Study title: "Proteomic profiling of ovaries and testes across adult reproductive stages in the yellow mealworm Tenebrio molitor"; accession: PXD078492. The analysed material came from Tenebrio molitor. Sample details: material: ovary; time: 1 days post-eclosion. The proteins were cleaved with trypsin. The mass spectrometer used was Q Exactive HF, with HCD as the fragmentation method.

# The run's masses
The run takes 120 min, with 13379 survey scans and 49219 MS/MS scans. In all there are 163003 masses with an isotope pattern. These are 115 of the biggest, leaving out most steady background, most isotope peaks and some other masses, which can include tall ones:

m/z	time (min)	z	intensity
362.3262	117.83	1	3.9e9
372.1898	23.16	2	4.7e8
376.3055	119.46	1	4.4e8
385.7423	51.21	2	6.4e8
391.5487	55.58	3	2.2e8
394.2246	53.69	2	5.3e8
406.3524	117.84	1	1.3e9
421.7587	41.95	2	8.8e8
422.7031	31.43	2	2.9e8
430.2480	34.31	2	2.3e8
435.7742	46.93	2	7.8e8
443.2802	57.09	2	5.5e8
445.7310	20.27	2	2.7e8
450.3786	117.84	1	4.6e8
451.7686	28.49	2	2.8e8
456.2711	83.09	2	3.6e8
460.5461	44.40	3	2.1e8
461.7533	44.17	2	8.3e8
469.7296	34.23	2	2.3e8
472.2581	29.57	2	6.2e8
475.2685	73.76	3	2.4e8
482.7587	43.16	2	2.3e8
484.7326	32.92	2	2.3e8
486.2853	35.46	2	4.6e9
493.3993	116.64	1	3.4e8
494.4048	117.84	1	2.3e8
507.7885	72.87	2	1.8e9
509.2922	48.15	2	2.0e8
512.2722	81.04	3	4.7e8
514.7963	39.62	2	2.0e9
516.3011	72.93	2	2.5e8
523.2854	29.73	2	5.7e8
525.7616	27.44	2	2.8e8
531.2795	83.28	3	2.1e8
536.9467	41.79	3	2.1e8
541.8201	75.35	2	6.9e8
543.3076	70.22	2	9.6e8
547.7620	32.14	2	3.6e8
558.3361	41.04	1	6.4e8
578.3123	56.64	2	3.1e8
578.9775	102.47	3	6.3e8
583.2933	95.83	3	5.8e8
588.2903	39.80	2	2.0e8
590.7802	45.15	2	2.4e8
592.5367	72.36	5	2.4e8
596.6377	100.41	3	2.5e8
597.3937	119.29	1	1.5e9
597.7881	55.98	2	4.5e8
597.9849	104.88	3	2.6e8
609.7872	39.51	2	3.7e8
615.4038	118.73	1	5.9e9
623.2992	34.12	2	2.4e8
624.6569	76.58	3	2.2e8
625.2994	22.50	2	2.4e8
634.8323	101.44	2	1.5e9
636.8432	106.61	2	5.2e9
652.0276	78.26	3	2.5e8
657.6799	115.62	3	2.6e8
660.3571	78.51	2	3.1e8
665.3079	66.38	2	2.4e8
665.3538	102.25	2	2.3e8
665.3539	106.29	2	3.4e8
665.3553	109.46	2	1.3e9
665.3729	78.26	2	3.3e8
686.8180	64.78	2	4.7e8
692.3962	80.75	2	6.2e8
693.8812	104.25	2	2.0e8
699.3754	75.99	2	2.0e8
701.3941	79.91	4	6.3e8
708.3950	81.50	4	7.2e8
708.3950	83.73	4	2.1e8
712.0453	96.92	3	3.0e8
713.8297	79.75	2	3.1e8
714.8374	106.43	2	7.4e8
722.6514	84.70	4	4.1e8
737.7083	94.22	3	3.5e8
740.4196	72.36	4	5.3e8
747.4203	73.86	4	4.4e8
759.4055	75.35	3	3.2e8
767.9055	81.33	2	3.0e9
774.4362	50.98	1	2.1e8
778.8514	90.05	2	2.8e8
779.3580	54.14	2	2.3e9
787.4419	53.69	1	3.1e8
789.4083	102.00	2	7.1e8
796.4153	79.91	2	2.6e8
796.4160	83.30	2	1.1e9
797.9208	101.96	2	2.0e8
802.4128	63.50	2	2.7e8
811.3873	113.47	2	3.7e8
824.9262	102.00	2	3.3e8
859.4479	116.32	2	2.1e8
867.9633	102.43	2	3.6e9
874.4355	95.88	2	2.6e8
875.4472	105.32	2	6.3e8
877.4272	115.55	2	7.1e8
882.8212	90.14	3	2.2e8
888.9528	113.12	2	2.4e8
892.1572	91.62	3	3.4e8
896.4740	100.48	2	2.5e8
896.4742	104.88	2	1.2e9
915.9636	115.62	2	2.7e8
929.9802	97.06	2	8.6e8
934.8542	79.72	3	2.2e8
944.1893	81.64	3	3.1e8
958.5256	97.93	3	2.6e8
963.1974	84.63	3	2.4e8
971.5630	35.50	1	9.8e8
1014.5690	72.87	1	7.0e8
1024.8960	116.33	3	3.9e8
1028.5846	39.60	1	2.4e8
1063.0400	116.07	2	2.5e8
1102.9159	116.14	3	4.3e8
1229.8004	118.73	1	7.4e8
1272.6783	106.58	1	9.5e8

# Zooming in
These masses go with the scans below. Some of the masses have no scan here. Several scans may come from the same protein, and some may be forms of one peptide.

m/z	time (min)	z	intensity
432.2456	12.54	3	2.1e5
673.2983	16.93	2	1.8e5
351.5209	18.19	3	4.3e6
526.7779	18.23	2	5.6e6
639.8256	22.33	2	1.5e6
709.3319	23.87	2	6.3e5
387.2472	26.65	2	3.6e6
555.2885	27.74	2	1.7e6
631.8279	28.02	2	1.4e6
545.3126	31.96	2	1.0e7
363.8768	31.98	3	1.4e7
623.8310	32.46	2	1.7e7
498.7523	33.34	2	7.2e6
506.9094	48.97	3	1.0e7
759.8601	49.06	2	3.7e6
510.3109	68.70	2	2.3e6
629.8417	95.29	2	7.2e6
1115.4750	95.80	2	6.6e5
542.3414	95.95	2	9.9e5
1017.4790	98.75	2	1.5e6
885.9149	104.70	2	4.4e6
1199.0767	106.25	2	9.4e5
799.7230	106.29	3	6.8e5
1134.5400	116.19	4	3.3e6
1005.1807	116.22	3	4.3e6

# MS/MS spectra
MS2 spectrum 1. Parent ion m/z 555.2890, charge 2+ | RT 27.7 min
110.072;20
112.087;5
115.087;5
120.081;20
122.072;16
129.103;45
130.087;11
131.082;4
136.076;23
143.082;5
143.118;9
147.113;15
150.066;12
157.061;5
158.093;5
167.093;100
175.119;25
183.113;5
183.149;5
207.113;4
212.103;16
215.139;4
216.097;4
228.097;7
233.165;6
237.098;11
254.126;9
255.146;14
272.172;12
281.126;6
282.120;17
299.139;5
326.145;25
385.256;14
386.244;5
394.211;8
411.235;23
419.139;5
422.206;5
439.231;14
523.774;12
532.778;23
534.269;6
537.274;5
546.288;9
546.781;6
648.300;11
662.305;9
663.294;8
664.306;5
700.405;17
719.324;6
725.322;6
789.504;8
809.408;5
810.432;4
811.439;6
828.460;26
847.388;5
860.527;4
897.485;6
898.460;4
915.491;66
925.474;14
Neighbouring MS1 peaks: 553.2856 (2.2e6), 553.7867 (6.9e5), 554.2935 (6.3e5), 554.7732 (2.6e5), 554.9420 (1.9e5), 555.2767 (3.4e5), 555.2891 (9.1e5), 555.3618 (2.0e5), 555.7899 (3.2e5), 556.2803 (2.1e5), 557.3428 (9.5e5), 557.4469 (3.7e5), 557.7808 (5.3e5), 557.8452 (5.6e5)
ID: H(+57.02)SQSVEIPR
Estimated confidence: 0.50
Other contenders: (+57.02)-HSQSVEIPR - 0.35
Localization is not certain.
Protein: Collagen IV NC1 domain-containing protein (GEV33_008998, A0A8J6HG47)
Matched peaks for the first candidate: 110.072: H immonium, 112.087: R-NH3 immonium, 158.093: y_1-NH3, 167.093: a_1, 175.119: y_1, 216.097: internal SQ, 254.126: a_2, 255.146: y_2-NH3, 272.172: y_2, 282.120: b_2, 385.256: y_3, 546.288: precursor-H2O 2+, 546.781: precursor-NH3 2+, 700.405: y_6, 725.322: b_6, 811.439: y_7-NH3, 828.460: y_7, 897.485: y_8-H2O, 898.460: y_8-NH3, 915.491: y_8

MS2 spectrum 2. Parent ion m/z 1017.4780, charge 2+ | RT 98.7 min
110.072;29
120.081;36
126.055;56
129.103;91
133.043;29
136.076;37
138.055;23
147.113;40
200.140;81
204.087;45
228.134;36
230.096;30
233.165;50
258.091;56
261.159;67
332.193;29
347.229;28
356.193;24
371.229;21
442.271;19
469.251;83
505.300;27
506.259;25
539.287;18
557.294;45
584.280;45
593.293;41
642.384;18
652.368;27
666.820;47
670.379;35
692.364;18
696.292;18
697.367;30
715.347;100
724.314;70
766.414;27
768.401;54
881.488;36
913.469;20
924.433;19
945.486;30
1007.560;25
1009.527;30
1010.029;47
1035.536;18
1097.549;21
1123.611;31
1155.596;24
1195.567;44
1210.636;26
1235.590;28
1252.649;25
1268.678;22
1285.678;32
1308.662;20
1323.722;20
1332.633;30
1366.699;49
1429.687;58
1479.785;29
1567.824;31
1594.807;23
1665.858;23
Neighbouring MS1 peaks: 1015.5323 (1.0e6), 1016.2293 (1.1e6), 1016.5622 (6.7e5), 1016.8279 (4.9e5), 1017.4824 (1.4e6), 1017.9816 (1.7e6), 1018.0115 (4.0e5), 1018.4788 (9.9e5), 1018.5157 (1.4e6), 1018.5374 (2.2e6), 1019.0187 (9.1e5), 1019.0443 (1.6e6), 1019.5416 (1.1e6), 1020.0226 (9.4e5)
ID: FLSPC(+57.02)PPPVDSIPDDYSK
Estimated confidence: 0.90
Other contenders: -
Protein: Eukaryotic translation initiation factor 3 subunit L (GEV33_012989, A0A8J6H868)
Matched peaks: 120.081: F immonium, 129.103: y_1-H2O, 133.043: C(cam) immonium, 136.076: Y immonium, 147.113: y_1, 233.165: a_2, 261.159: b_2, 506.259: internal PPPVD, 593.293: internal PPPVDS, 666.820: y_12 2+, 715.347: y_13 2+, 724.314: y_6, 924.433: y_8, 1235.590: y_11, 1332.633: y_12, 1429.687: y_13

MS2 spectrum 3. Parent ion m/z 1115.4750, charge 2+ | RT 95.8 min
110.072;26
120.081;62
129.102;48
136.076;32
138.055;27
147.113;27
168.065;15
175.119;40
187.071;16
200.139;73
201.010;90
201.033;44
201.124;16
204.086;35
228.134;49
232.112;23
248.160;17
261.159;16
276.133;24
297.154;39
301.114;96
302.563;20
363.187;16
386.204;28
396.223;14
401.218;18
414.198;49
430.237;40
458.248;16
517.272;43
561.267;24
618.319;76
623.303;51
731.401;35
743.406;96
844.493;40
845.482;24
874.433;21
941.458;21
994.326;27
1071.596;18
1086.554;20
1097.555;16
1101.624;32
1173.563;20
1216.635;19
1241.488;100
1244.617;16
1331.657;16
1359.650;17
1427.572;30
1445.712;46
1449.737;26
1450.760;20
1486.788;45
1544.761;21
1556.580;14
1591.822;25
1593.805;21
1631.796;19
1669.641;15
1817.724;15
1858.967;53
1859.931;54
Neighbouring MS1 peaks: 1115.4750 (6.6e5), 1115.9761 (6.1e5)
ID: DANIFLEGEPC(+57.02)SNC(+57.02)PYDTK
Estimated confidence: 0.99
Other contenders: -
Protein: SCP domain-containing protein (GEV33_010664, A0A8J6HEA6)
Matched peaks: 120.081: F immonium, 129.102: y_1-H2O, 136.076: Y immonium, 147.113: y_1, 187.071: b_2, 248.160: y_2, 301.114: b_3, 363.187: y_3, 386.204: a_4, 414.198: b_4, 561.267: b_5, 623.303: y_5, 1241.488: y_10

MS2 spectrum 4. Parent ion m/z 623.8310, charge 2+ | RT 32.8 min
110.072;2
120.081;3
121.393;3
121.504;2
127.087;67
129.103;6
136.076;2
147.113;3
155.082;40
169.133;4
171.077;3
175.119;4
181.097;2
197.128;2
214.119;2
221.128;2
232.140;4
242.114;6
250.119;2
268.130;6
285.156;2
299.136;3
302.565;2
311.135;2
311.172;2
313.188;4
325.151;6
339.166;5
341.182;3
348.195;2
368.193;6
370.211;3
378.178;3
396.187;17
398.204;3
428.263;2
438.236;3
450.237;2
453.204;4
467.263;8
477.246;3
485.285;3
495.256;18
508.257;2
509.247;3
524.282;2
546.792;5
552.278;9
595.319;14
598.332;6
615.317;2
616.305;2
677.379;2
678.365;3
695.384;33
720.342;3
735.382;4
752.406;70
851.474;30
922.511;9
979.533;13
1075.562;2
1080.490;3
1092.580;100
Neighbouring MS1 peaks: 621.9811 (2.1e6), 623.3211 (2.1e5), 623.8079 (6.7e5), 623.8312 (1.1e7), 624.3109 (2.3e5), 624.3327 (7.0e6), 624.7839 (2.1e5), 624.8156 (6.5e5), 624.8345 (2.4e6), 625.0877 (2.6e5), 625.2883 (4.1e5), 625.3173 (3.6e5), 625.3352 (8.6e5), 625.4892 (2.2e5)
ID: GPP(+15.99)GAVGPP(+15.99)GPVGR
Estimated confidence: 0.75
Other contenders: anything else - 0.25
Protein: Collagen IV NC1 domain-containing protein (GEV33_008998, A0A8J6HG47), if the peptide is right
Matched peaks: 127.087: a_2, 155.082: b_2, 169.133: internal PV-CO, 171.077: internal P(+15.99)G, 175.119: y_1, 197.128: internal PV, 232.140: y_2, 242.114: internal P(+15.99)GA, 250.119: b_3-H2O, 268.130: b_3, 285.156: internal GAVG, 311.172: internal GPVG, 325.151: b_4, 339.166: internal PP(+15.99)GA, 341.182: internal P(+15.99)GAV, 348.195: y_7 2+, 368.193: y_8-NH3 2+, 378.178: b_5-H2O, 396.187: b_5, 398.204: internal P(+15.99)GAVG, 428.263: y_4, 438.236: internal PP(+15.99)GAV, 467.263: a_6, 477.246: b_6-H2O, 485.285: y_5, 495.256: b_6, 524.282: a_7, 546.792: y_12 2+, 552.278: b_7, 595.319: y_13 2+, 598.332: y_6, 615.317: precursor-NH3 2+, 695.384: y_7, 735.382: y_8-NH3, 752.406: y_8, 851.474: y_9, 922.511: y_10, 979.533: y_11, 1075.562: y_12-NH3, 1092.580: y_12

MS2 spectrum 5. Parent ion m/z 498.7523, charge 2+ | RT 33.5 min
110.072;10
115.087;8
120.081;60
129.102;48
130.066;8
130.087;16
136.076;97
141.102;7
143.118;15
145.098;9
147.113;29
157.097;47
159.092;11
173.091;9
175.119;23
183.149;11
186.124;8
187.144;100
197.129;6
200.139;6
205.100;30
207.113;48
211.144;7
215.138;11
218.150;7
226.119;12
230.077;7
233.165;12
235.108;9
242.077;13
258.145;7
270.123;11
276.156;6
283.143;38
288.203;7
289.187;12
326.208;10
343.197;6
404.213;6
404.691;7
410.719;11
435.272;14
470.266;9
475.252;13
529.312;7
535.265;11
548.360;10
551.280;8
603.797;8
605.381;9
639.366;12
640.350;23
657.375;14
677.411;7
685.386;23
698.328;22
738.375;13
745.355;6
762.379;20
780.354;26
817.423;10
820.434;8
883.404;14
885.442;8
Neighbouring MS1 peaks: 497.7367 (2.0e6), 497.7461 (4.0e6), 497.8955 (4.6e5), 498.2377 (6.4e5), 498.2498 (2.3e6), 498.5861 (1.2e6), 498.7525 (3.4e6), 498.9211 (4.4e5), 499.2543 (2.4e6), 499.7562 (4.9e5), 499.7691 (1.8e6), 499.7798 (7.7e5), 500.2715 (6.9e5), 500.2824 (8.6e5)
ID: LGQYSC(+57.02)LR
Estimated confidence: 0.98
Other contenders: -
Protein: Zinc finger protein 330 (GEV33_006937, A0A8J6HJM6)
Matched peaks: 136.076: Y immonium, 143.118: a_2, 175.119: y_1, 288.203: y_2, 404.691: y_6-H2O 2+, 535.265: y_4, 698.328: y_5, 883.404: y_7
Looks chimeric with: TLNDFDAAK (2+, m/z 497.75): 147.113: y_1, 215.138: b_2, 218.150: y_2, 289.187: y_3, 404.213: y_4, 551.280: y_5, 780.354: y_7

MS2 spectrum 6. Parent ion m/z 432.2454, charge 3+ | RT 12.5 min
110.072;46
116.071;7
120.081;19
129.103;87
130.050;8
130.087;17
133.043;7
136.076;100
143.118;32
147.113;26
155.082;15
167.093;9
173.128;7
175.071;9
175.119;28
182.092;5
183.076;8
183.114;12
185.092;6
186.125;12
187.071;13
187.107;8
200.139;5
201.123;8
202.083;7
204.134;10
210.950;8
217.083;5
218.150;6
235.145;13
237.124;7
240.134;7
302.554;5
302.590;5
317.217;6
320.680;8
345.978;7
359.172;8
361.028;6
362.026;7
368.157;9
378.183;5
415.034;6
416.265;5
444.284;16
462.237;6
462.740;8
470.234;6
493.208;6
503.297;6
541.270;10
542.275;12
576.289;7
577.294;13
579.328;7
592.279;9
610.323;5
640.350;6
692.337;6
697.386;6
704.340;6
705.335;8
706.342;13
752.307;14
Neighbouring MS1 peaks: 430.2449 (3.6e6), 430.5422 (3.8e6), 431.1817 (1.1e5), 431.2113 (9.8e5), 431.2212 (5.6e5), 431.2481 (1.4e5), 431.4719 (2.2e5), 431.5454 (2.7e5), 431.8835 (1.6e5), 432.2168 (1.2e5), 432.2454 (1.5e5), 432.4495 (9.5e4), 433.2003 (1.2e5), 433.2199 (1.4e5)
ID: QAVLDKHNTLR
Estimated confidence: 0.50
Other contenders: anything else - 0.50
Protein: a variant or close relative of SCP domain-containing protein (GEV33_010664, A0A8J6HEA6), if the peptide is right
Matched peaks: 110.072: H immonium, 175.119: y_1, 182.092: b_2-H2O, 183.076: b_2-NH3, 186.125: y_3-H2O 2+, 320.680: y_5 2+, 503.297: y_4, 640.350: y_5

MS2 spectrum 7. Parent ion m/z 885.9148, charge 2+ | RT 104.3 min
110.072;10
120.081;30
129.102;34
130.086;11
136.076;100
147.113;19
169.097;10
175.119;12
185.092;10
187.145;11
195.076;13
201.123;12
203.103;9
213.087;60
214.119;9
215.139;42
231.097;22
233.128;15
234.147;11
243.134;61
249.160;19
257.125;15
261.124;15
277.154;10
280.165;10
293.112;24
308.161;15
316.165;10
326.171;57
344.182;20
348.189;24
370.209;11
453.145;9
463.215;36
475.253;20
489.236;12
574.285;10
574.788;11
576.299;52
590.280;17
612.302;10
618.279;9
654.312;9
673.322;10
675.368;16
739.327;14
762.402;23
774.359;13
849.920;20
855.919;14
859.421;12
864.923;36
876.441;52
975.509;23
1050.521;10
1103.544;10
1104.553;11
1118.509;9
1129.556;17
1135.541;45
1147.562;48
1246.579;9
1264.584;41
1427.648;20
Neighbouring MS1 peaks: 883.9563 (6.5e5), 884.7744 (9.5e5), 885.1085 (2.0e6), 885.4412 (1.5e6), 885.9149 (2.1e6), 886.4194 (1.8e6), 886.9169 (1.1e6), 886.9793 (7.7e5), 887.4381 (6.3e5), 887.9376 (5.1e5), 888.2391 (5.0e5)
ID: ETLYEC(+57.02)VNSVLDNSK
Estimated confidence: 0.99
Other contenders: -
Protein: Large ribosomal subunit protein uL1 (GEV33_008122, A0A8J6HJD0)
Matched peaks: 129.102: y_1-H2O, 130.086: y_1-NH3, 136.076: Y immonium, 147.113: y_1, 187.145: internal TL-CO, 203.103: a_2, 213.087: b_2-H2O, 214.119: internal VN, 215.139: internal TL, 231.097: b_2, 234.147: y_2, 249.160: internal LY-CO, 277.154: internal LY, 293.112: internal YE, 326.171: b_3-H2O, 344.182: b_3, 348.189: y_3, 453.145: internal YEC(+57.02), 463.215: y_4, 489.236: b_4-H2O, 576.299: y_5, 618.279: b_5-H2O, 675.368: y_6, 762.402: y_7, 859.421: y_8-NH3, 876.441: y_8, 975.509: y_9, 1118.509: y_10-NH3, 1135.541: y_10, 1246.579: y_11-H2O, 1264.584: y_11, 1427.648: y_12

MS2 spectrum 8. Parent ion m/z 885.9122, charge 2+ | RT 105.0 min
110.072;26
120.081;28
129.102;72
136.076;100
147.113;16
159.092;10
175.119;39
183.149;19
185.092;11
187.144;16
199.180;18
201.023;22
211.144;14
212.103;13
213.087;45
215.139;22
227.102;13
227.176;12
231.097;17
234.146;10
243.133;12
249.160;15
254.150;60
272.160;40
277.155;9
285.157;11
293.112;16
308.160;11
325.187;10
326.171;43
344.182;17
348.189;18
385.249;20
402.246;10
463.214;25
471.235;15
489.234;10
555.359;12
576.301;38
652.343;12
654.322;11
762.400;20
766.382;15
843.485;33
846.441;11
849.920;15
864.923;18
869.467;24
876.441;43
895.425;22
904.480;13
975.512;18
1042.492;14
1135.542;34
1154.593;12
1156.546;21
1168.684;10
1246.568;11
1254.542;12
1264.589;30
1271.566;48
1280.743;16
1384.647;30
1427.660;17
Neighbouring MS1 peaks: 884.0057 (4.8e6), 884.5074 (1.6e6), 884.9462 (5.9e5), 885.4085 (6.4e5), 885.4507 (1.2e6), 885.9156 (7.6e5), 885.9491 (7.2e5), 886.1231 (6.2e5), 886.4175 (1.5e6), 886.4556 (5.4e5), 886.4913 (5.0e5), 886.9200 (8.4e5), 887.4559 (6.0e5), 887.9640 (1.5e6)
Same precursor as scan 7. The peaks in common include scan 7's y_4, y_5, y_7, y_8, y_9, y_10, y_11 and y_12.
ID: ETLYEC(+57.02)VNSVLDNSK
Estimated confidence: 0.99
Other contenders: -
Protein: Large ribosomal subunit protein uL1 (GEV33_008122, A0A8J6HJD0)
Matched peaks: 129.102: y_1-H2O, 136.076: Y immonium, 147.113: y_1, 213.087: b_2-H2O, 231.097: b_2, 234.146: y_2, 326.171: b_3-H2O, 344.182: b_3, 348.189: y_3, 463.214: y_4, 489.234: b_4-H2O, 576.301: y_5, 762.400: y_7, 876.441: y_8, 975.512: y_9, 1135.542: y_10, 1246.568: y_11-H2O, 1264.589: y_11, 1427.660: y_12

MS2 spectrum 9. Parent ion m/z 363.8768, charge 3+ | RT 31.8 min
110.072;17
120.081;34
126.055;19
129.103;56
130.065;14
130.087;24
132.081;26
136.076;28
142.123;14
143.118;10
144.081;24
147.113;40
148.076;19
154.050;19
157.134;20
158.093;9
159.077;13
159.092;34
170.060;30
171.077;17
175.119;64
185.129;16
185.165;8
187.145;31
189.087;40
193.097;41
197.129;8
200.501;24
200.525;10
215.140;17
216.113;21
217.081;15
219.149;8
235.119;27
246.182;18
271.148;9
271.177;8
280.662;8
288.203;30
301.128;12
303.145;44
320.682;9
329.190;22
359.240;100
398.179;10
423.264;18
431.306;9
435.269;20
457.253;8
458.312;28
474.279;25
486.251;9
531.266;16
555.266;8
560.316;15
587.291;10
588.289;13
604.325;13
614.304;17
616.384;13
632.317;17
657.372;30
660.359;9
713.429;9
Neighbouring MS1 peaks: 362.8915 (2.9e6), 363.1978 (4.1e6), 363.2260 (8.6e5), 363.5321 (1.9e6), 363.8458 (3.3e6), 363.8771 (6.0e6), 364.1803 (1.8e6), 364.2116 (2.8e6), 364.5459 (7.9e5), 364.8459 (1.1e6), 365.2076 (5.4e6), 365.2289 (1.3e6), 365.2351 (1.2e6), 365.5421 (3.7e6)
ID: (+57.02)-YRPGTVALR
Estimated confidence: 0.85
Other contenders: anything else - 0.15
Protein: Histone H2A (GEV33_012043, A0A8J6H9K1)
Matched peaks: 136.076: Y immonium, 158.093: y_1-NH3, 175.119: y_1, 193.097: a_1, 271.177: y_2-NH3, 288.203: y_2, 359.240: y_3, 435.269: y_8 2+, 458.312: y_4, 531.266: b_4, 604.325: a_5, 614.304: b_5-H2O, 616.384: y_6, 632.317: b_5, 713.429: y_7

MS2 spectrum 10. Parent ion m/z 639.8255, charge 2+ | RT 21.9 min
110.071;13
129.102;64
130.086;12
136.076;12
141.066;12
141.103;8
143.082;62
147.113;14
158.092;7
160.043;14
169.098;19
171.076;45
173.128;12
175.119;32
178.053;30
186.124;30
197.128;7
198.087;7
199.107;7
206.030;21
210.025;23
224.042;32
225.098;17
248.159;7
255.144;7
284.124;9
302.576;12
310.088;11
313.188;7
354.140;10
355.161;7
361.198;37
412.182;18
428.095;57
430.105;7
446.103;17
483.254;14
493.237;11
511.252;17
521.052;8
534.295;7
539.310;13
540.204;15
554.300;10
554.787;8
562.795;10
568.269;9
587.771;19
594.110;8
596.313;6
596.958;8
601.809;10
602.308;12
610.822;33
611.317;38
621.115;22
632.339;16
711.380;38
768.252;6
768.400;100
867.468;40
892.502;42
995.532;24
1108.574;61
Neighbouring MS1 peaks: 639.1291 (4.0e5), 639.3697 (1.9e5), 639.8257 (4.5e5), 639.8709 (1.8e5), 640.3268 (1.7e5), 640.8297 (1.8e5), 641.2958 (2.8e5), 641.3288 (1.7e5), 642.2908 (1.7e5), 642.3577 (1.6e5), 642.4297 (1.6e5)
ID: GP(+15.99)P(+15.99)GAVGPP(+15.99)GP(+15.99)VGR
Estimated confidence: 0.50
Other contenders: GP(+15.99)P(+15.99)GAVGP(+15.99)P(+15.99)GPVGR - 0.20; anything else - 0.30
Localization is not certain.
Protein: Collagen IV NC1 domain-containing protein (GEV33_008998, A0A8J6HG47), if the peptide is right
Matched peaks for the first candidate: 143.082: a_2, 158.092: y_1-NH3, 171.076: b_2, 175.119: y_1, 284.124: b_3, 355.161: internal P(+15.99)P(+15.99)GA, 412.182: b_5, 483.254: a_6, 493.237: b_6-H2O, 511.252: b_6, 554.787: y_12 2+, 568.269: b_7, 611.317: y_13 2+, 711.380: y_7, 768.400: y_8, 867.468: y_9, 995.532: y_11, 1108.574: y_12

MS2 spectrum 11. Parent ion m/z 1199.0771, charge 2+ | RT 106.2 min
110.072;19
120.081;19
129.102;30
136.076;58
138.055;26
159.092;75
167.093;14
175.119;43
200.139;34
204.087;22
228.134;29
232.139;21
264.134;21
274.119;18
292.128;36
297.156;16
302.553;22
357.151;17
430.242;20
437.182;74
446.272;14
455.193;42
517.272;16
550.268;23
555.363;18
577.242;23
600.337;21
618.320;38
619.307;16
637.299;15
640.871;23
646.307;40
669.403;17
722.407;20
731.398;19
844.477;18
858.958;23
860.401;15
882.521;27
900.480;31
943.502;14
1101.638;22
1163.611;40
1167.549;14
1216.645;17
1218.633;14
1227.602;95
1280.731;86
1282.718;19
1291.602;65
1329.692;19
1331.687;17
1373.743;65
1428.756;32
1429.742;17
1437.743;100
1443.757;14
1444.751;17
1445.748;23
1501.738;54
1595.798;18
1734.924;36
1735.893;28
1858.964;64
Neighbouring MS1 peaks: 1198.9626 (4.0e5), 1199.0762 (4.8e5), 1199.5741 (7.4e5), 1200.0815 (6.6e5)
ID: SYWLSTSAPIPM(+15.99)M(+15.99)PVEESAIR
Estimated confidence: 0.85
Other contenders: anything else - 0.15
Protein: Collagen IV NC1 domain-containing protein (GEV33_008998, A0A8J6HG47)
Matched peaks: 136.076: Y immonium, 159.092: W immonium, 175.119: y_1, 437.182: b_3, 446.272: y_4, 550.268: b_4, 637.299: b_5, 646.307: y_11 2+, 900.480: y_8, 1227.602: y_11-CH4SO, 1291.602: y_11, 1437.743: y_13-CH4SO, 1501.738: y_13

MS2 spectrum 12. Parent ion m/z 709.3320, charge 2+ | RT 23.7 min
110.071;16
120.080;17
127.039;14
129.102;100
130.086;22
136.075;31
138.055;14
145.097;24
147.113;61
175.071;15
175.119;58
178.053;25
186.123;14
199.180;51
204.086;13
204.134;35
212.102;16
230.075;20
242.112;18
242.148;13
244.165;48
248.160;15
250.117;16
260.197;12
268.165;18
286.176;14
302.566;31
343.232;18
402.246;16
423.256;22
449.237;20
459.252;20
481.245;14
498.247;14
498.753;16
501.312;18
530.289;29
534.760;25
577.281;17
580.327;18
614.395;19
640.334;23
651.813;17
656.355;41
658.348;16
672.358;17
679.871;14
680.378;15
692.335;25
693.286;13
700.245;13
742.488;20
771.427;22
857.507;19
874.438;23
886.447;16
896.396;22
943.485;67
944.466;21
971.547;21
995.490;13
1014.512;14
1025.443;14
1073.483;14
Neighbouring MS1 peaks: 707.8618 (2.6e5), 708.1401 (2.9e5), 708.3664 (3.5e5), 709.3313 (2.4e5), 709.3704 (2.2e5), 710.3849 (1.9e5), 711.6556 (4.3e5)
ID: SSDNAGDLQAGGTPK
Estimated confidence: 0.99
Other contenders: -
Protein: Unconventional myosin-Va (GEV33_012539, A0A8J6H1X1)
Matched peaks: 129.102: y_1-H2O, 130.086: y_1-NH3, 147.113: y_1, 175.071: b_2, 244.165: y_2, 459.252: y_5, 498.753: y_11-H2O 2+, 530.289: y_6, 640.334: y_7-H2O, 658.348: y_7, 771.427: y_8, 886.447: y_9, 943.485: y_10, 1014.512: y_11

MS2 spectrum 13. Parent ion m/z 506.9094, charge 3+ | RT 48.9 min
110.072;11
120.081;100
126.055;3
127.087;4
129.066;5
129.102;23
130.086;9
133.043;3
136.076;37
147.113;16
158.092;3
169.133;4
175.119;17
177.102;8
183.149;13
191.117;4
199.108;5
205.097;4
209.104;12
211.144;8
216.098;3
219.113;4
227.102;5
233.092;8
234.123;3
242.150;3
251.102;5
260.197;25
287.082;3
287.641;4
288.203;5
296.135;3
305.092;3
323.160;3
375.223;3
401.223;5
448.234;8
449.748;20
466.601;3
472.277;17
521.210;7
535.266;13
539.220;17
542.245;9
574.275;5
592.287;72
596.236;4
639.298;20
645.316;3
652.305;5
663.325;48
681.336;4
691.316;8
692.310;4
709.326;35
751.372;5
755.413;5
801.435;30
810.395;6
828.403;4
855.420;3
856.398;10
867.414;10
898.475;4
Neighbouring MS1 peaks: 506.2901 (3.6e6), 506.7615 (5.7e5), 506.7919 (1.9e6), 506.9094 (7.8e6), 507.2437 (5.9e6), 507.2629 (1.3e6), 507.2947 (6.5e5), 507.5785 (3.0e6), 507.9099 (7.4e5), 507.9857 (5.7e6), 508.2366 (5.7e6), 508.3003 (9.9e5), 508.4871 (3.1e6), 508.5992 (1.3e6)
ID: AHSQDLGFAGSC(+57.02)IR
Estimated confidence: 0.99
Other contenders: -
Protein: Collagen IV NC1 domain-containing protein (GEV33_008998, A0A8J6HG47)
Matched peaks: 110.072: H immonium, 120.081: F immonium, 129.066: internal AG, 133.043: C(cam) immonium, 158.092: y_1-NH3, 175.119: y_1, 177.102: internal GF-CO, 191.117: internal FA-CO, 205.097: internal GF, 209.104: b_2, 216.098: internal SQ, 219.113: internal FA, 287.082: internal GSC(+57.02)-H2O, 287.641: y_5-H2O 2+, 288.203: y_2, 296.135: b_3, 305.092: internal GSC(+57.02), 323.160: y_6-H2O 2+, 448.234: y_3, 521.210: b_5-H2O, 535.266: y_4, 539.220: b_5, 574.275: y_5-H2O, 592.287: y_5, 645.316: y_6-H2O, 652.305: b_6, 663.325: y_6, 681.336: a_7, 691.316: b_7-H2O, 709.326: b_7, 810.395: y_7, 828.403: a_8, 856.398: b_8, 867.414: y_8

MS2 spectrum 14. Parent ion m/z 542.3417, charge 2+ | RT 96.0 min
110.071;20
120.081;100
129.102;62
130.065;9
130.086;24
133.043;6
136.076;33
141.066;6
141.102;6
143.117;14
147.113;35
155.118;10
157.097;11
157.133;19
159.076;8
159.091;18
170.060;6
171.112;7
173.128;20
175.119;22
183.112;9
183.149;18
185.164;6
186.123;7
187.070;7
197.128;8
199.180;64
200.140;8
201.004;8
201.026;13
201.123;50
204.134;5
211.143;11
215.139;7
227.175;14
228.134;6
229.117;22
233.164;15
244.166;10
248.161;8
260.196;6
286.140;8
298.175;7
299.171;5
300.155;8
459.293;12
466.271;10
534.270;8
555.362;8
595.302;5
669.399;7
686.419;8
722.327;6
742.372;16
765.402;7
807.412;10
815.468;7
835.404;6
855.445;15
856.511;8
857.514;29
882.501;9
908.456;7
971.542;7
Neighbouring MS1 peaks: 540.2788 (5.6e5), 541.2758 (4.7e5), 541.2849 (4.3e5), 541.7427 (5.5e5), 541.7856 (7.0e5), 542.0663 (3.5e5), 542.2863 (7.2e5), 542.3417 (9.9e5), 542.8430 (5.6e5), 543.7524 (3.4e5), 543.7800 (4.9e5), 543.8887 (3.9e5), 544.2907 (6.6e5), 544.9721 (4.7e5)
ID: LIGELVAQLK
Estimated confidence: 0.60
Other contenders: anything else - 0.40
Protein: Uncharacterized protein (GEV33_003377, A0A8J6LHP6), if the peptide is right
Matched peaks: 129.102: y_1-H2O, 130.086: y_1-NH3, 147.113: y_1, 199.180: a_2, 227.175: b_2, 260.196: y_2, 459.293: y_4, 857.514: y_8

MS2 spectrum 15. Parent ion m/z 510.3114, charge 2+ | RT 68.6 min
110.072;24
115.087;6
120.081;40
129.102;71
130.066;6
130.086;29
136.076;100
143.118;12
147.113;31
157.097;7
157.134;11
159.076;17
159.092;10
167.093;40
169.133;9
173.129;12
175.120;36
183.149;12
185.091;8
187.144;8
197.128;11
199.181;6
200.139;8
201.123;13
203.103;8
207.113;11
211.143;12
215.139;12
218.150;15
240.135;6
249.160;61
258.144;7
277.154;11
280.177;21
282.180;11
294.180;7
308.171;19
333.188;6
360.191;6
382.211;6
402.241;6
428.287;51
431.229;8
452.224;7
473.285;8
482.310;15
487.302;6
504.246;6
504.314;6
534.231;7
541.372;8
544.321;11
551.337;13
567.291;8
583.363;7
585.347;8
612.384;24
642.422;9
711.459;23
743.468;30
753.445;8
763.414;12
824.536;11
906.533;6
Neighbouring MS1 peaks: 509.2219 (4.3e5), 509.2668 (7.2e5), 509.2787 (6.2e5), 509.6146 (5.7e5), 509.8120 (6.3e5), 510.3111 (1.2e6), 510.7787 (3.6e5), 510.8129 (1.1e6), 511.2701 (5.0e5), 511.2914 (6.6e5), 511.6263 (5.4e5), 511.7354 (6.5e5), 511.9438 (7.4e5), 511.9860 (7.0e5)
ID: LYTTLPIAK
Estimated confidence: 0.99
Other contenders: -
Protein: Eukaryotic translation initiation factor 3 subunit L (GEV33_012989, A0A8J6H868)
Matched peaks: 129.102: y_1-H2O, 130.086: y_1-NH3, 136.076: Y immonium, 147.113: y_1, 200.139: y_2-H2O, 201.123: y_2-NH3, 218.150: y_2, 249.160: a_2, 277.154: b_2, 282.180: internal PIA, 360.191: b_3-H2O, 428.287: y_4, 541.372: y_5, 642.422: y_6, 743.468: y_7, 906.533: y_8

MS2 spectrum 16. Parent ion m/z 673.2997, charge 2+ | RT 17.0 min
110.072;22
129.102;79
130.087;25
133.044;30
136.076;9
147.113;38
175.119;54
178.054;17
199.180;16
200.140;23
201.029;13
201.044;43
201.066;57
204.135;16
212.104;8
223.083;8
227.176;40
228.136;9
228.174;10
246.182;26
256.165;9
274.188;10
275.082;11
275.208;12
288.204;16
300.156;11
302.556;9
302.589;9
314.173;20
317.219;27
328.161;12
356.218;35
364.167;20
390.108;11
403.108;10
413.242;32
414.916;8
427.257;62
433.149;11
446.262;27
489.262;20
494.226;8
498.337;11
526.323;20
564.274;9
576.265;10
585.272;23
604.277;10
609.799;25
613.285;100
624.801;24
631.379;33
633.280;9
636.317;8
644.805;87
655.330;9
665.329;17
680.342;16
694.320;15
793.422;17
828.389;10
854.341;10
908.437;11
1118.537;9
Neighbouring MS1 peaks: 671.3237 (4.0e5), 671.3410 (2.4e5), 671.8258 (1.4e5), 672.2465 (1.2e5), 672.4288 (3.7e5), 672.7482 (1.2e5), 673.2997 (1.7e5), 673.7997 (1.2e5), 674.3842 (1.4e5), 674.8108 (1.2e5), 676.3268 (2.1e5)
ID: C(+57.02)NDKYTSLC(+57.02)GK
Estimated confidence: 0.90
Other contenders: -
Protein: SCP domain-containing protein (GEV33_010664, A0A8J6HEA6)
Matched peaks: 129.102: y_1-H2O, 130.087: y_1-NH3, 133.044: a_1, 136.076: Y immonium, 147.113: y_1, 204.135: y_2, 275.082: b_2, 364.167: y_3, 390.108: b_3, 564.274: y_5, 665.329: y_6, 828.389: y_7

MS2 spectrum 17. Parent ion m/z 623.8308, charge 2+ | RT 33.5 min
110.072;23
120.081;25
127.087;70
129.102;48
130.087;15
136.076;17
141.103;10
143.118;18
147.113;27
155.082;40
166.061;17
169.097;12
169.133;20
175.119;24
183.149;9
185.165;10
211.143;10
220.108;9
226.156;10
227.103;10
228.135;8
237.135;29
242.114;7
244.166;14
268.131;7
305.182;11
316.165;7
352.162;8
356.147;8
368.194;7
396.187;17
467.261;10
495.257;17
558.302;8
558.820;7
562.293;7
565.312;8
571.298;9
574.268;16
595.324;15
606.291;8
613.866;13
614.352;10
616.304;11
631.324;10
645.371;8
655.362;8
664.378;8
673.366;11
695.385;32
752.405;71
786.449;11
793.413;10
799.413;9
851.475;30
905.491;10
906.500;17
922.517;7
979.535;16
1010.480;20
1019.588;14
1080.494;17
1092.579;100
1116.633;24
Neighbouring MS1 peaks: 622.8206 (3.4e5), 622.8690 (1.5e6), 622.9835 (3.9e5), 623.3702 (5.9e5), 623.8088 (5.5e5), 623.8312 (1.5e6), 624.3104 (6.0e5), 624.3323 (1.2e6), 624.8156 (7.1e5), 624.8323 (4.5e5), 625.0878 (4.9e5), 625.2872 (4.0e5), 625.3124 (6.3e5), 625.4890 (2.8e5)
ID: GPP(+15.99)GAVGPP(+15.99)GPVGR
Estimated confidence: 0.60
Other contenders: GPP(+15.99)GAVGP(+15.99)PGPVGR - 0.10; anything else - 0.30
Localization is not certain.
Protein: Collagen IV NC1 domain-containing protein (GEV33_008998, A0A8J6HG47), if the peptide is right
Matched peaks for the first candidate: 127.087: a_2, 155.082: b_2, 175.119: y_1, 228.135: internal GAV, 242.114: internal P(+15.99)GA, 268.131: b_3, 368.194: y_8-NH3 2+, 396.187: b_5, 467.261: a_6, 495.257: b_6, 595.324: y_13 2+, 631.324: b_8-H2O, 695.385: y_7, 752.405: y_8, 851.475: y_9, 905.491: y_10-NH3, 922.517: y_10, 979.535: y_11, 1092.579: y_12

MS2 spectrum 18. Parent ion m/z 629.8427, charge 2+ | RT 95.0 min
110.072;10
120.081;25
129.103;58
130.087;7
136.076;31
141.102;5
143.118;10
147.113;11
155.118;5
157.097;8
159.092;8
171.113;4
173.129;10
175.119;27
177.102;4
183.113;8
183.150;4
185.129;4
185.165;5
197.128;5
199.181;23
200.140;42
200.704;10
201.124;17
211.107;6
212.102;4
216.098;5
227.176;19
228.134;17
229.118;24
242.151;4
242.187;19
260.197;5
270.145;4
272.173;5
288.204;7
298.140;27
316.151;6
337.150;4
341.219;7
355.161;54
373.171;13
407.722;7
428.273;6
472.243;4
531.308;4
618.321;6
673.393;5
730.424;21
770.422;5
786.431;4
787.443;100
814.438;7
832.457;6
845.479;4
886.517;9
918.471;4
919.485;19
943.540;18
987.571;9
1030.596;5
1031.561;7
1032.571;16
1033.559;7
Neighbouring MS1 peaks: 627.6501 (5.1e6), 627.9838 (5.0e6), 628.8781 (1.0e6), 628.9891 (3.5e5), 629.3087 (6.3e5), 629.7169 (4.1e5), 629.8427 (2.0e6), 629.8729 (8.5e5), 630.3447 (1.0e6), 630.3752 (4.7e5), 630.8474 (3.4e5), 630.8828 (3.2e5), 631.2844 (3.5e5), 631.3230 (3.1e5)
ID: VSGEVGGRWRR
Estimated confidence: 0.60
Other contenders: VSEGVGGRWRR - 0.05; anything else - 0.35
The peaks leave doubt about the order of one residue pair.
Protein: Uncharacterized protein (GEV33_006978, A0A8J6LDG5), if the peptide is right
Matched peaks for the first candidate: 159.092: W immonium, 175.119: y_1, 355.161: b_4-H2O, 373.171: b_4, 472.243: b_5, 673.393: y_4, 730.424: y_5, 770.422: y_6-NH3, 787.443: y_6, 886.517: y_7

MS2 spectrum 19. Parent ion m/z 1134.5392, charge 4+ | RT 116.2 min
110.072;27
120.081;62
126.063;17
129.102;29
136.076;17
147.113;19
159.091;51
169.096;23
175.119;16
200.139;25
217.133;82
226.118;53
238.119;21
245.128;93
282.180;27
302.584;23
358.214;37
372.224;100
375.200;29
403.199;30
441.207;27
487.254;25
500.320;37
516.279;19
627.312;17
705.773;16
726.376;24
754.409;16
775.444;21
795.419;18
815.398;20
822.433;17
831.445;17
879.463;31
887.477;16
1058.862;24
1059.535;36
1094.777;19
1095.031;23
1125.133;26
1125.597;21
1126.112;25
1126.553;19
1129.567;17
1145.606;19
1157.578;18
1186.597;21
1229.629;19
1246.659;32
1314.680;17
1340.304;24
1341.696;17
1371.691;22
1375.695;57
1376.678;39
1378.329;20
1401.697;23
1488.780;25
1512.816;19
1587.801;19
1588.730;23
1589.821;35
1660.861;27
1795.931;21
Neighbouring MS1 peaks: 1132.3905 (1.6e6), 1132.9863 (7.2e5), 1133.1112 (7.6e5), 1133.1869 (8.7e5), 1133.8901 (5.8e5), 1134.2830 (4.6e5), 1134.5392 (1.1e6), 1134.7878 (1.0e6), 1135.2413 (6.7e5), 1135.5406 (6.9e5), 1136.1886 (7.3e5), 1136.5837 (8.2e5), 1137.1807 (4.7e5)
ID: ASPFIEC(+57.02)N(+0.98)GAQGTC(+57.02)HYFANTLSFWLATIETNQQFQKPQK via the M+1 peak
Estimated confidence: 0.65
Other contenders: ASPFIEC(+57.02)NGAQGTC(+57.02)HYFANTLSFWLATIETNQQFQKPQK via the M+2 peak - 0.10; ASPFIEC(+57.02)NGAQGTC(+57.02)HYFAN(+0.98)TLSFWLATIETNQQFQKPQK via the M+1 peak - 0.10; anything else - 0.15
Deamidation and a 13C precursor both add about 1 Da.
Protein: Collagen IV NC1 domain-containing protein (GEV33_008998, A0A8J6HG47)
Matched peaks for the first candidate: 110.072: H immonium, 120.081: F immonium, 129.102: y_1-H2O, 136.076: Y immonium, 147.113: y_1, 159.091: W immonium, 217.133: internal PF-CO, 226.118: internal PQ, 238.119: b_3-H2O, 245.128: internal PF, 358.214: internal PFI, 372.224: y_3, 375.200: a_4, 403.199: b_4, 487.254: internal PFIE, 500.320: y_4, 516.279: b_5, 627.312: b_6-H2O, 775.444: y_6, 795.419: y_13 2+, 822.433: y_14-NH3 2+, 887.477: y_15 2+, 1145.606: y_9, 1186.597: y_30 3+, 1229.629: y_10-NH3, 1246.659: y_10, 1340.304: y_34 3+, 1375.695: y_11, 1488.780: y_12, 1589.821: y_13, 1660.861: y_14

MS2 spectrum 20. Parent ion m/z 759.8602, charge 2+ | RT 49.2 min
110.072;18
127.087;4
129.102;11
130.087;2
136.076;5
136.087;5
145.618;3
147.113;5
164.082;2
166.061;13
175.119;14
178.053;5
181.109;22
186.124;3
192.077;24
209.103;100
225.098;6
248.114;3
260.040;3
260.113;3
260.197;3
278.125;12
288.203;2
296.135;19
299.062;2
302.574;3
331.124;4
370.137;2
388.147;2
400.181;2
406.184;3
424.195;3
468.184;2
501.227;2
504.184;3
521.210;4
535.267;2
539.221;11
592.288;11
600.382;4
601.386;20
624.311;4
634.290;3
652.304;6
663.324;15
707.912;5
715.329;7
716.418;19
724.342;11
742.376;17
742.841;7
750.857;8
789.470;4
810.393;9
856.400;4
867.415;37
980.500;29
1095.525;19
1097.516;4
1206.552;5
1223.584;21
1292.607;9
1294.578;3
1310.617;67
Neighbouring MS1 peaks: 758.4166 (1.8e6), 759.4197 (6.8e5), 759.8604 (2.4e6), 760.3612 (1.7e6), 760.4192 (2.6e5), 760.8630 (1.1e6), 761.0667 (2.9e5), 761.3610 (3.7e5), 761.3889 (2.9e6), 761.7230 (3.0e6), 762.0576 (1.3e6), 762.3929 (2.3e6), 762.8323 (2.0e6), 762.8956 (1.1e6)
The same neutral mass as scan 13, at another charge and at about the same time. Recurring here: scan 13's b_8, y_1, y_2, y_4, y_5, y_6, y_7 and y_8.
ID: AHSQDLGFAGSC(+57.02)IR
Estimated confidence: 0.99
Other contenders: -
Protein: Collagen IV NC1 domain-containing protein (GEV33_008998, A0A8J6HG47)
Matched peaks: 110.072: H immonium, 175.119: y_1, 181.109: a_2, 209.103: b_2, 225.098: internal HS, 278.125: b_3-H2O, 288.203: y_2, 296.135: b_3, 331.124: internal SQD, 406.184: b_4-H2O, 424.195: b_4, 468.184: internal HSQD, 521.210: b_5-H2O, 535.267: y_4, 539.221: b_5, 592.288: y_5, 624.311: a_6, 634.290: b_6-H2O, 652.304: b_6, 663.324: y_6, 724.342: y_13 2+, 750.857: precursor-H2O 2+, 810.393: y_7, 856.400: b_8, 867.415: y_8, 980.500: y_9, 1095.525: y_10, 1206.552: y_11-NH3, 1223.584: y_11, 1292.607: y_12-H2O, 1310.617: y_12

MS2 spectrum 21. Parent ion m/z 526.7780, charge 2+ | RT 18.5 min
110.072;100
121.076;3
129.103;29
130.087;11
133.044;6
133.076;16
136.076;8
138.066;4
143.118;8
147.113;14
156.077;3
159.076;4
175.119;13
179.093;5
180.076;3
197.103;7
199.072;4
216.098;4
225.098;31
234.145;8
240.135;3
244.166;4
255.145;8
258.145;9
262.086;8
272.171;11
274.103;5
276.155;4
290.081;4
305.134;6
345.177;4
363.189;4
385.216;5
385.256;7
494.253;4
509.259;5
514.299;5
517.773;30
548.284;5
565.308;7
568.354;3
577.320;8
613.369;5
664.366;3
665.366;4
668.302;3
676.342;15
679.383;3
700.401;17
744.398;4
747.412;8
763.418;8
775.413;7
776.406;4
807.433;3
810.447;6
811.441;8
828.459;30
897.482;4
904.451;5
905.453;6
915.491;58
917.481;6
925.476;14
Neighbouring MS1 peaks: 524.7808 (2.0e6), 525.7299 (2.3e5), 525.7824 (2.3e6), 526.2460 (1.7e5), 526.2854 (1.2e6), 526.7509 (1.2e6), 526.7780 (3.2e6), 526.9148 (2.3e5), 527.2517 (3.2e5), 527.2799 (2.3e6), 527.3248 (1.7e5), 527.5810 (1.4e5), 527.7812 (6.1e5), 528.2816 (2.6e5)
ID: HSQSVEIPR
Estimated confidence: 0.99
Other contenders: -
Protein: Collagen IV NC1 domain-containing protein (GEV33_008998, A0A8J6HG47)
Matched peaks: 110.072: H immonium, 175.119: y_1, 197.103: a_2, 216.098: internal SQ, 225.098: b_2, 255.145: y_2-NH3, 272.171: y_2, 385.256: y_3, 514.299: y_4, 517.773: precursor-H2O 2+, 613.369: y_5, 668.302: b_6, 700.401: y_6, 810.447: y_7-H2O, 828.459: y_7, 897.482: y_8-H2O, 915.491: y_8

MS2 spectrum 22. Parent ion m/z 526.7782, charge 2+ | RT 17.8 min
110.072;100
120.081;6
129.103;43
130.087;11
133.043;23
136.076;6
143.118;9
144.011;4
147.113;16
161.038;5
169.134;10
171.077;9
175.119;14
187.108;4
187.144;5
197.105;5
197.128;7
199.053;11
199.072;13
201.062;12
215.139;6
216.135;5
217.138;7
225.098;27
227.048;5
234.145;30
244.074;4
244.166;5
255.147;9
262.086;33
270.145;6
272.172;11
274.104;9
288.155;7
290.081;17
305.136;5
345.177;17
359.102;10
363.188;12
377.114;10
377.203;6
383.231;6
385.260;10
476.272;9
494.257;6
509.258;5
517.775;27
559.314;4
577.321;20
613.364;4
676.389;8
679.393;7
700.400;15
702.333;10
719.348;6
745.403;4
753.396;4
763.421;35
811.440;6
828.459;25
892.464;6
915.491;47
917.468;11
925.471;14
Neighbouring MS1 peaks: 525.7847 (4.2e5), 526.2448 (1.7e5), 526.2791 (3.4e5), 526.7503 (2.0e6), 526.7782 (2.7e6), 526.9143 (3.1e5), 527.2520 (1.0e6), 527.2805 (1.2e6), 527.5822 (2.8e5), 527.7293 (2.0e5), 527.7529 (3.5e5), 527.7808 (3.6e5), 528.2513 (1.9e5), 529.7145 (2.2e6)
Same precursor as scan 21. Recurring here: that scan's b_2, y_1, y_2, y_3, y_5, y_6, y_7 and y_8.
ID: HSQSVEIPR
Estimated confidence: 0.99
Other contenders: -
Protein: Collagen IV NC1 domain-containing protein (GEV33_008998, A0A8J6HG47)
Matched peaks: 110.072: H immonium, 175.119: y_1, 197.105: a_2, 225.098: b_2, 255.147: y_2-NH3, 272.172: y_2, 385.260: y_3, 517.775: precursor-H2O 2+, 613.364: y_5, 700.400: y_6, 828.459: y_7, 915.491: y_8

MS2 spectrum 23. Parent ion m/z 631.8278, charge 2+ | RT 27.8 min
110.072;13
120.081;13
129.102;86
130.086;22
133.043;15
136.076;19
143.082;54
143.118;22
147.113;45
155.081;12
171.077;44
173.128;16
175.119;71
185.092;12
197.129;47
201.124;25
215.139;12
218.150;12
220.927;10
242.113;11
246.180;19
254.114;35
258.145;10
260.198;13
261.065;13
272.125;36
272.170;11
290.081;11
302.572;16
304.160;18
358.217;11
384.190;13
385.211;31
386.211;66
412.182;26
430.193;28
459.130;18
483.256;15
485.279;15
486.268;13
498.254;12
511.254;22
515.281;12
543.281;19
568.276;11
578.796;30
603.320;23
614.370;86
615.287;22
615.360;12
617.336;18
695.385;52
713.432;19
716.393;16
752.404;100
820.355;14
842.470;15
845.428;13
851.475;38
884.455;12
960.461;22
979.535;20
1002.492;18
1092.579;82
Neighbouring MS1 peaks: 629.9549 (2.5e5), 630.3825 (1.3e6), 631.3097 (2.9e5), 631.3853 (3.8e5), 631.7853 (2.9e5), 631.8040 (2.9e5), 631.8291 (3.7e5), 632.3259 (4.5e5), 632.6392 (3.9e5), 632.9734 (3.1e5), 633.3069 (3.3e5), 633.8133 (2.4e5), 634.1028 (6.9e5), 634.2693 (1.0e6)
ID: GP(+15.99)P(+15.99)GAVGPP(+15.99)GPVGR
Estimated confidence: 0.70
Other contenders: anything else - 0.30
Protein: Collagen IV NC1 domain-containing protein (GEV33_008998, A0A8J6HG47), if the peptide is right
Matched peaks: 143.082: a_2, 171.077: b_2, 175.119: y_1, 242.113: internal P(+15.99)GA, 384.190: a_5, 412.182: b_5, 483.256: a_6, 485.279: y_5, 511.254: b_6, 568.276: b_7, 603.320: y_13 2+, 695.385: y_7, 752.404: y_8, 851.475: y_9, 979.535: y_11, 1092.579: y_12

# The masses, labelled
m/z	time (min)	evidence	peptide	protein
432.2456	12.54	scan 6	QAVLDKHNTLR (only a guess)	a variant or close relative of SCP domain-containing protein (A0A8J6HEA6), if the peptide is right
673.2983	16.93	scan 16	C(+57.02)NDKYTSLC(+57.02)GK	SCP domain-containing protein (A0A8J6HEA6)
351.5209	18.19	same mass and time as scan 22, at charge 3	HSQSVEIPR	Collagen IV NC1 domain-containing protein (A0A8J6HG47)
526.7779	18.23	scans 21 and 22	HSQSVEIPR	Collagen IV NC1 domain-containing protein (A0A8J6HG47)
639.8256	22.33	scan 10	GP(+15.99)P(+15.99)GAVGPP(+15.99)GP(+15.99)VGR (uncertain)	Collagen IV NC1 domain-containing protein (A0A8J6HG47), if the peptide is right
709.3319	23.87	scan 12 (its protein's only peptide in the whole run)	SSDNAGDLQAGGTPK	Unconventional myosin-Va (A0A8J6H1X1) (rests on one peptide)
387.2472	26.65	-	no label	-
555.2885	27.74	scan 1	H(+57.02)SQSVEIPR (site uncertain)	Collagen IV NC1 domain-containing protein (A0A8J6HG47)
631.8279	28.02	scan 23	GP(+15.99)P(+15.99)GAVGPP(+15.99)GPVGR (uncertain)	Collagen IV NC1 domain-containing protein (A0A8J6HG47), if the peptide is right
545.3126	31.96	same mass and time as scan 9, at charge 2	(+57.02)-YRPGTVALR	Histone H2A (A0A8J6H9K1)
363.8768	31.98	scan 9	(+57.02)-YRPGTVALR	Histone H2A (A0A8J6H9K1)
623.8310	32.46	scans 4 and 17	GPP(+15.99)GAVGPP(+15.99)GPVGR (uncertain)	Collagen IV NC1 domain-containing protein (A0A8J6HG47), if the peptide is right
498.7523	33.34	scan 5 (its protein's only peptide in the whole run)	LGQYSC(+57.02)LR	Zinc finger protein 330 (A0A8J6HJM6) (rests on one peptide)
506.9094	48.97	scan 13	AHSQDLGFAGSC(+57.02)IR	Collagen IV NC1 domain-containing protein (A0A8J6HG47)
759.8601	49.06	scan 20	AHSQDLGFAGSC(+57.02)IR	Collagen IV NC1 domain-containing protein (A0A8J6HG47)
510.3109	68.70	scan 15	LYTTLPIAK	Eukaryotic translation initiation factor 3 subunit L (A0A8J6H868)
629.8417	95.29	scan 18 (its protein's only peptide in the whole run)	VSGEVGGRWRR (uncertain)	Uncharacterized protein (A0A8J6LDG5), if the peptide is right (rests on one peptide)
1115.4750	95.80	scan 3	DANIFLEGEPC(+57.02)SNC(+57.02)PYDTK	SCP domain-containing protein (A0A8J6HEA6)
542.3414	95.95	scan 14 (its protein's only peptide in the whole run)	LIGELVAQLK (uncertain)	Uncharacterized protein (A0A8J6LHP6), if the peptide is right (rests on one peptide)
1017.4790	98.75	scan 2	FLSPC(+57.02)PPPVDSIPDDYSK	Eukaryotic translation initiation factor 3 subunit L (A0A8J6H868)
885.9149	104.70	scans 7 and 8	ETLYEC(+57.02)VNSVLDNSK	Large ribosomal subunit protein uL1 (A0A8J6HJD0)
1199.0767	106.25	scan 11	SYWLSTSAPIPM(+15.99)M(+15.99)PVEESAIR	Collagen IV NC1 domain-containing protein (A0A8J6HG47)
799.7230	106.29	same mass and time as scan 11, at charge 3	SYWLSTSAPIPM(+15.99)M(+15.99)PVEESAIR	Collagen IV NC1 domain-containing protein (A0A8J6HG47)
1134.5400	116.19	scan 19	ASPFIEC(+57.02)N(+0.98)GAQGTC(+57.02)HYFANTLSFWLATIETNQQFQKPQK via the M+1 peak (uncertain)	Collagen IV NC1 domain-containing protein (A0A8J6HG47)
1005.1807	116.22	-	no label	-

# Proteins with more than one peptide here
- Scans 1, 11, 13, 19, 20, 21 and 22: 4 peptides of Collagen IV NC1 domain-containing protein (GEV33_008998, A0A8J6HG47). These scans cover residues 1256-1264, 1287-1300, 1325-1345 and 1413-1451 of its 1609 residues. Scans 4, 10, 17 and 23 may belong here too.
- Scans 2 and 15: 2 peptides of Eukaryotic translation initiation factor 3 subunit L (GEV33_012989, A0A8J6H868). These scans cover residues 391-408 and 437-445 of its 912 residues.
- Scans 3 and 16: 2 peptides of SCP domain-containing protein (GEV33_010664, A0A8J6HEA6). These scans cover residues 1362-1391 of its 2774 residues. Scan 6 may belong here too.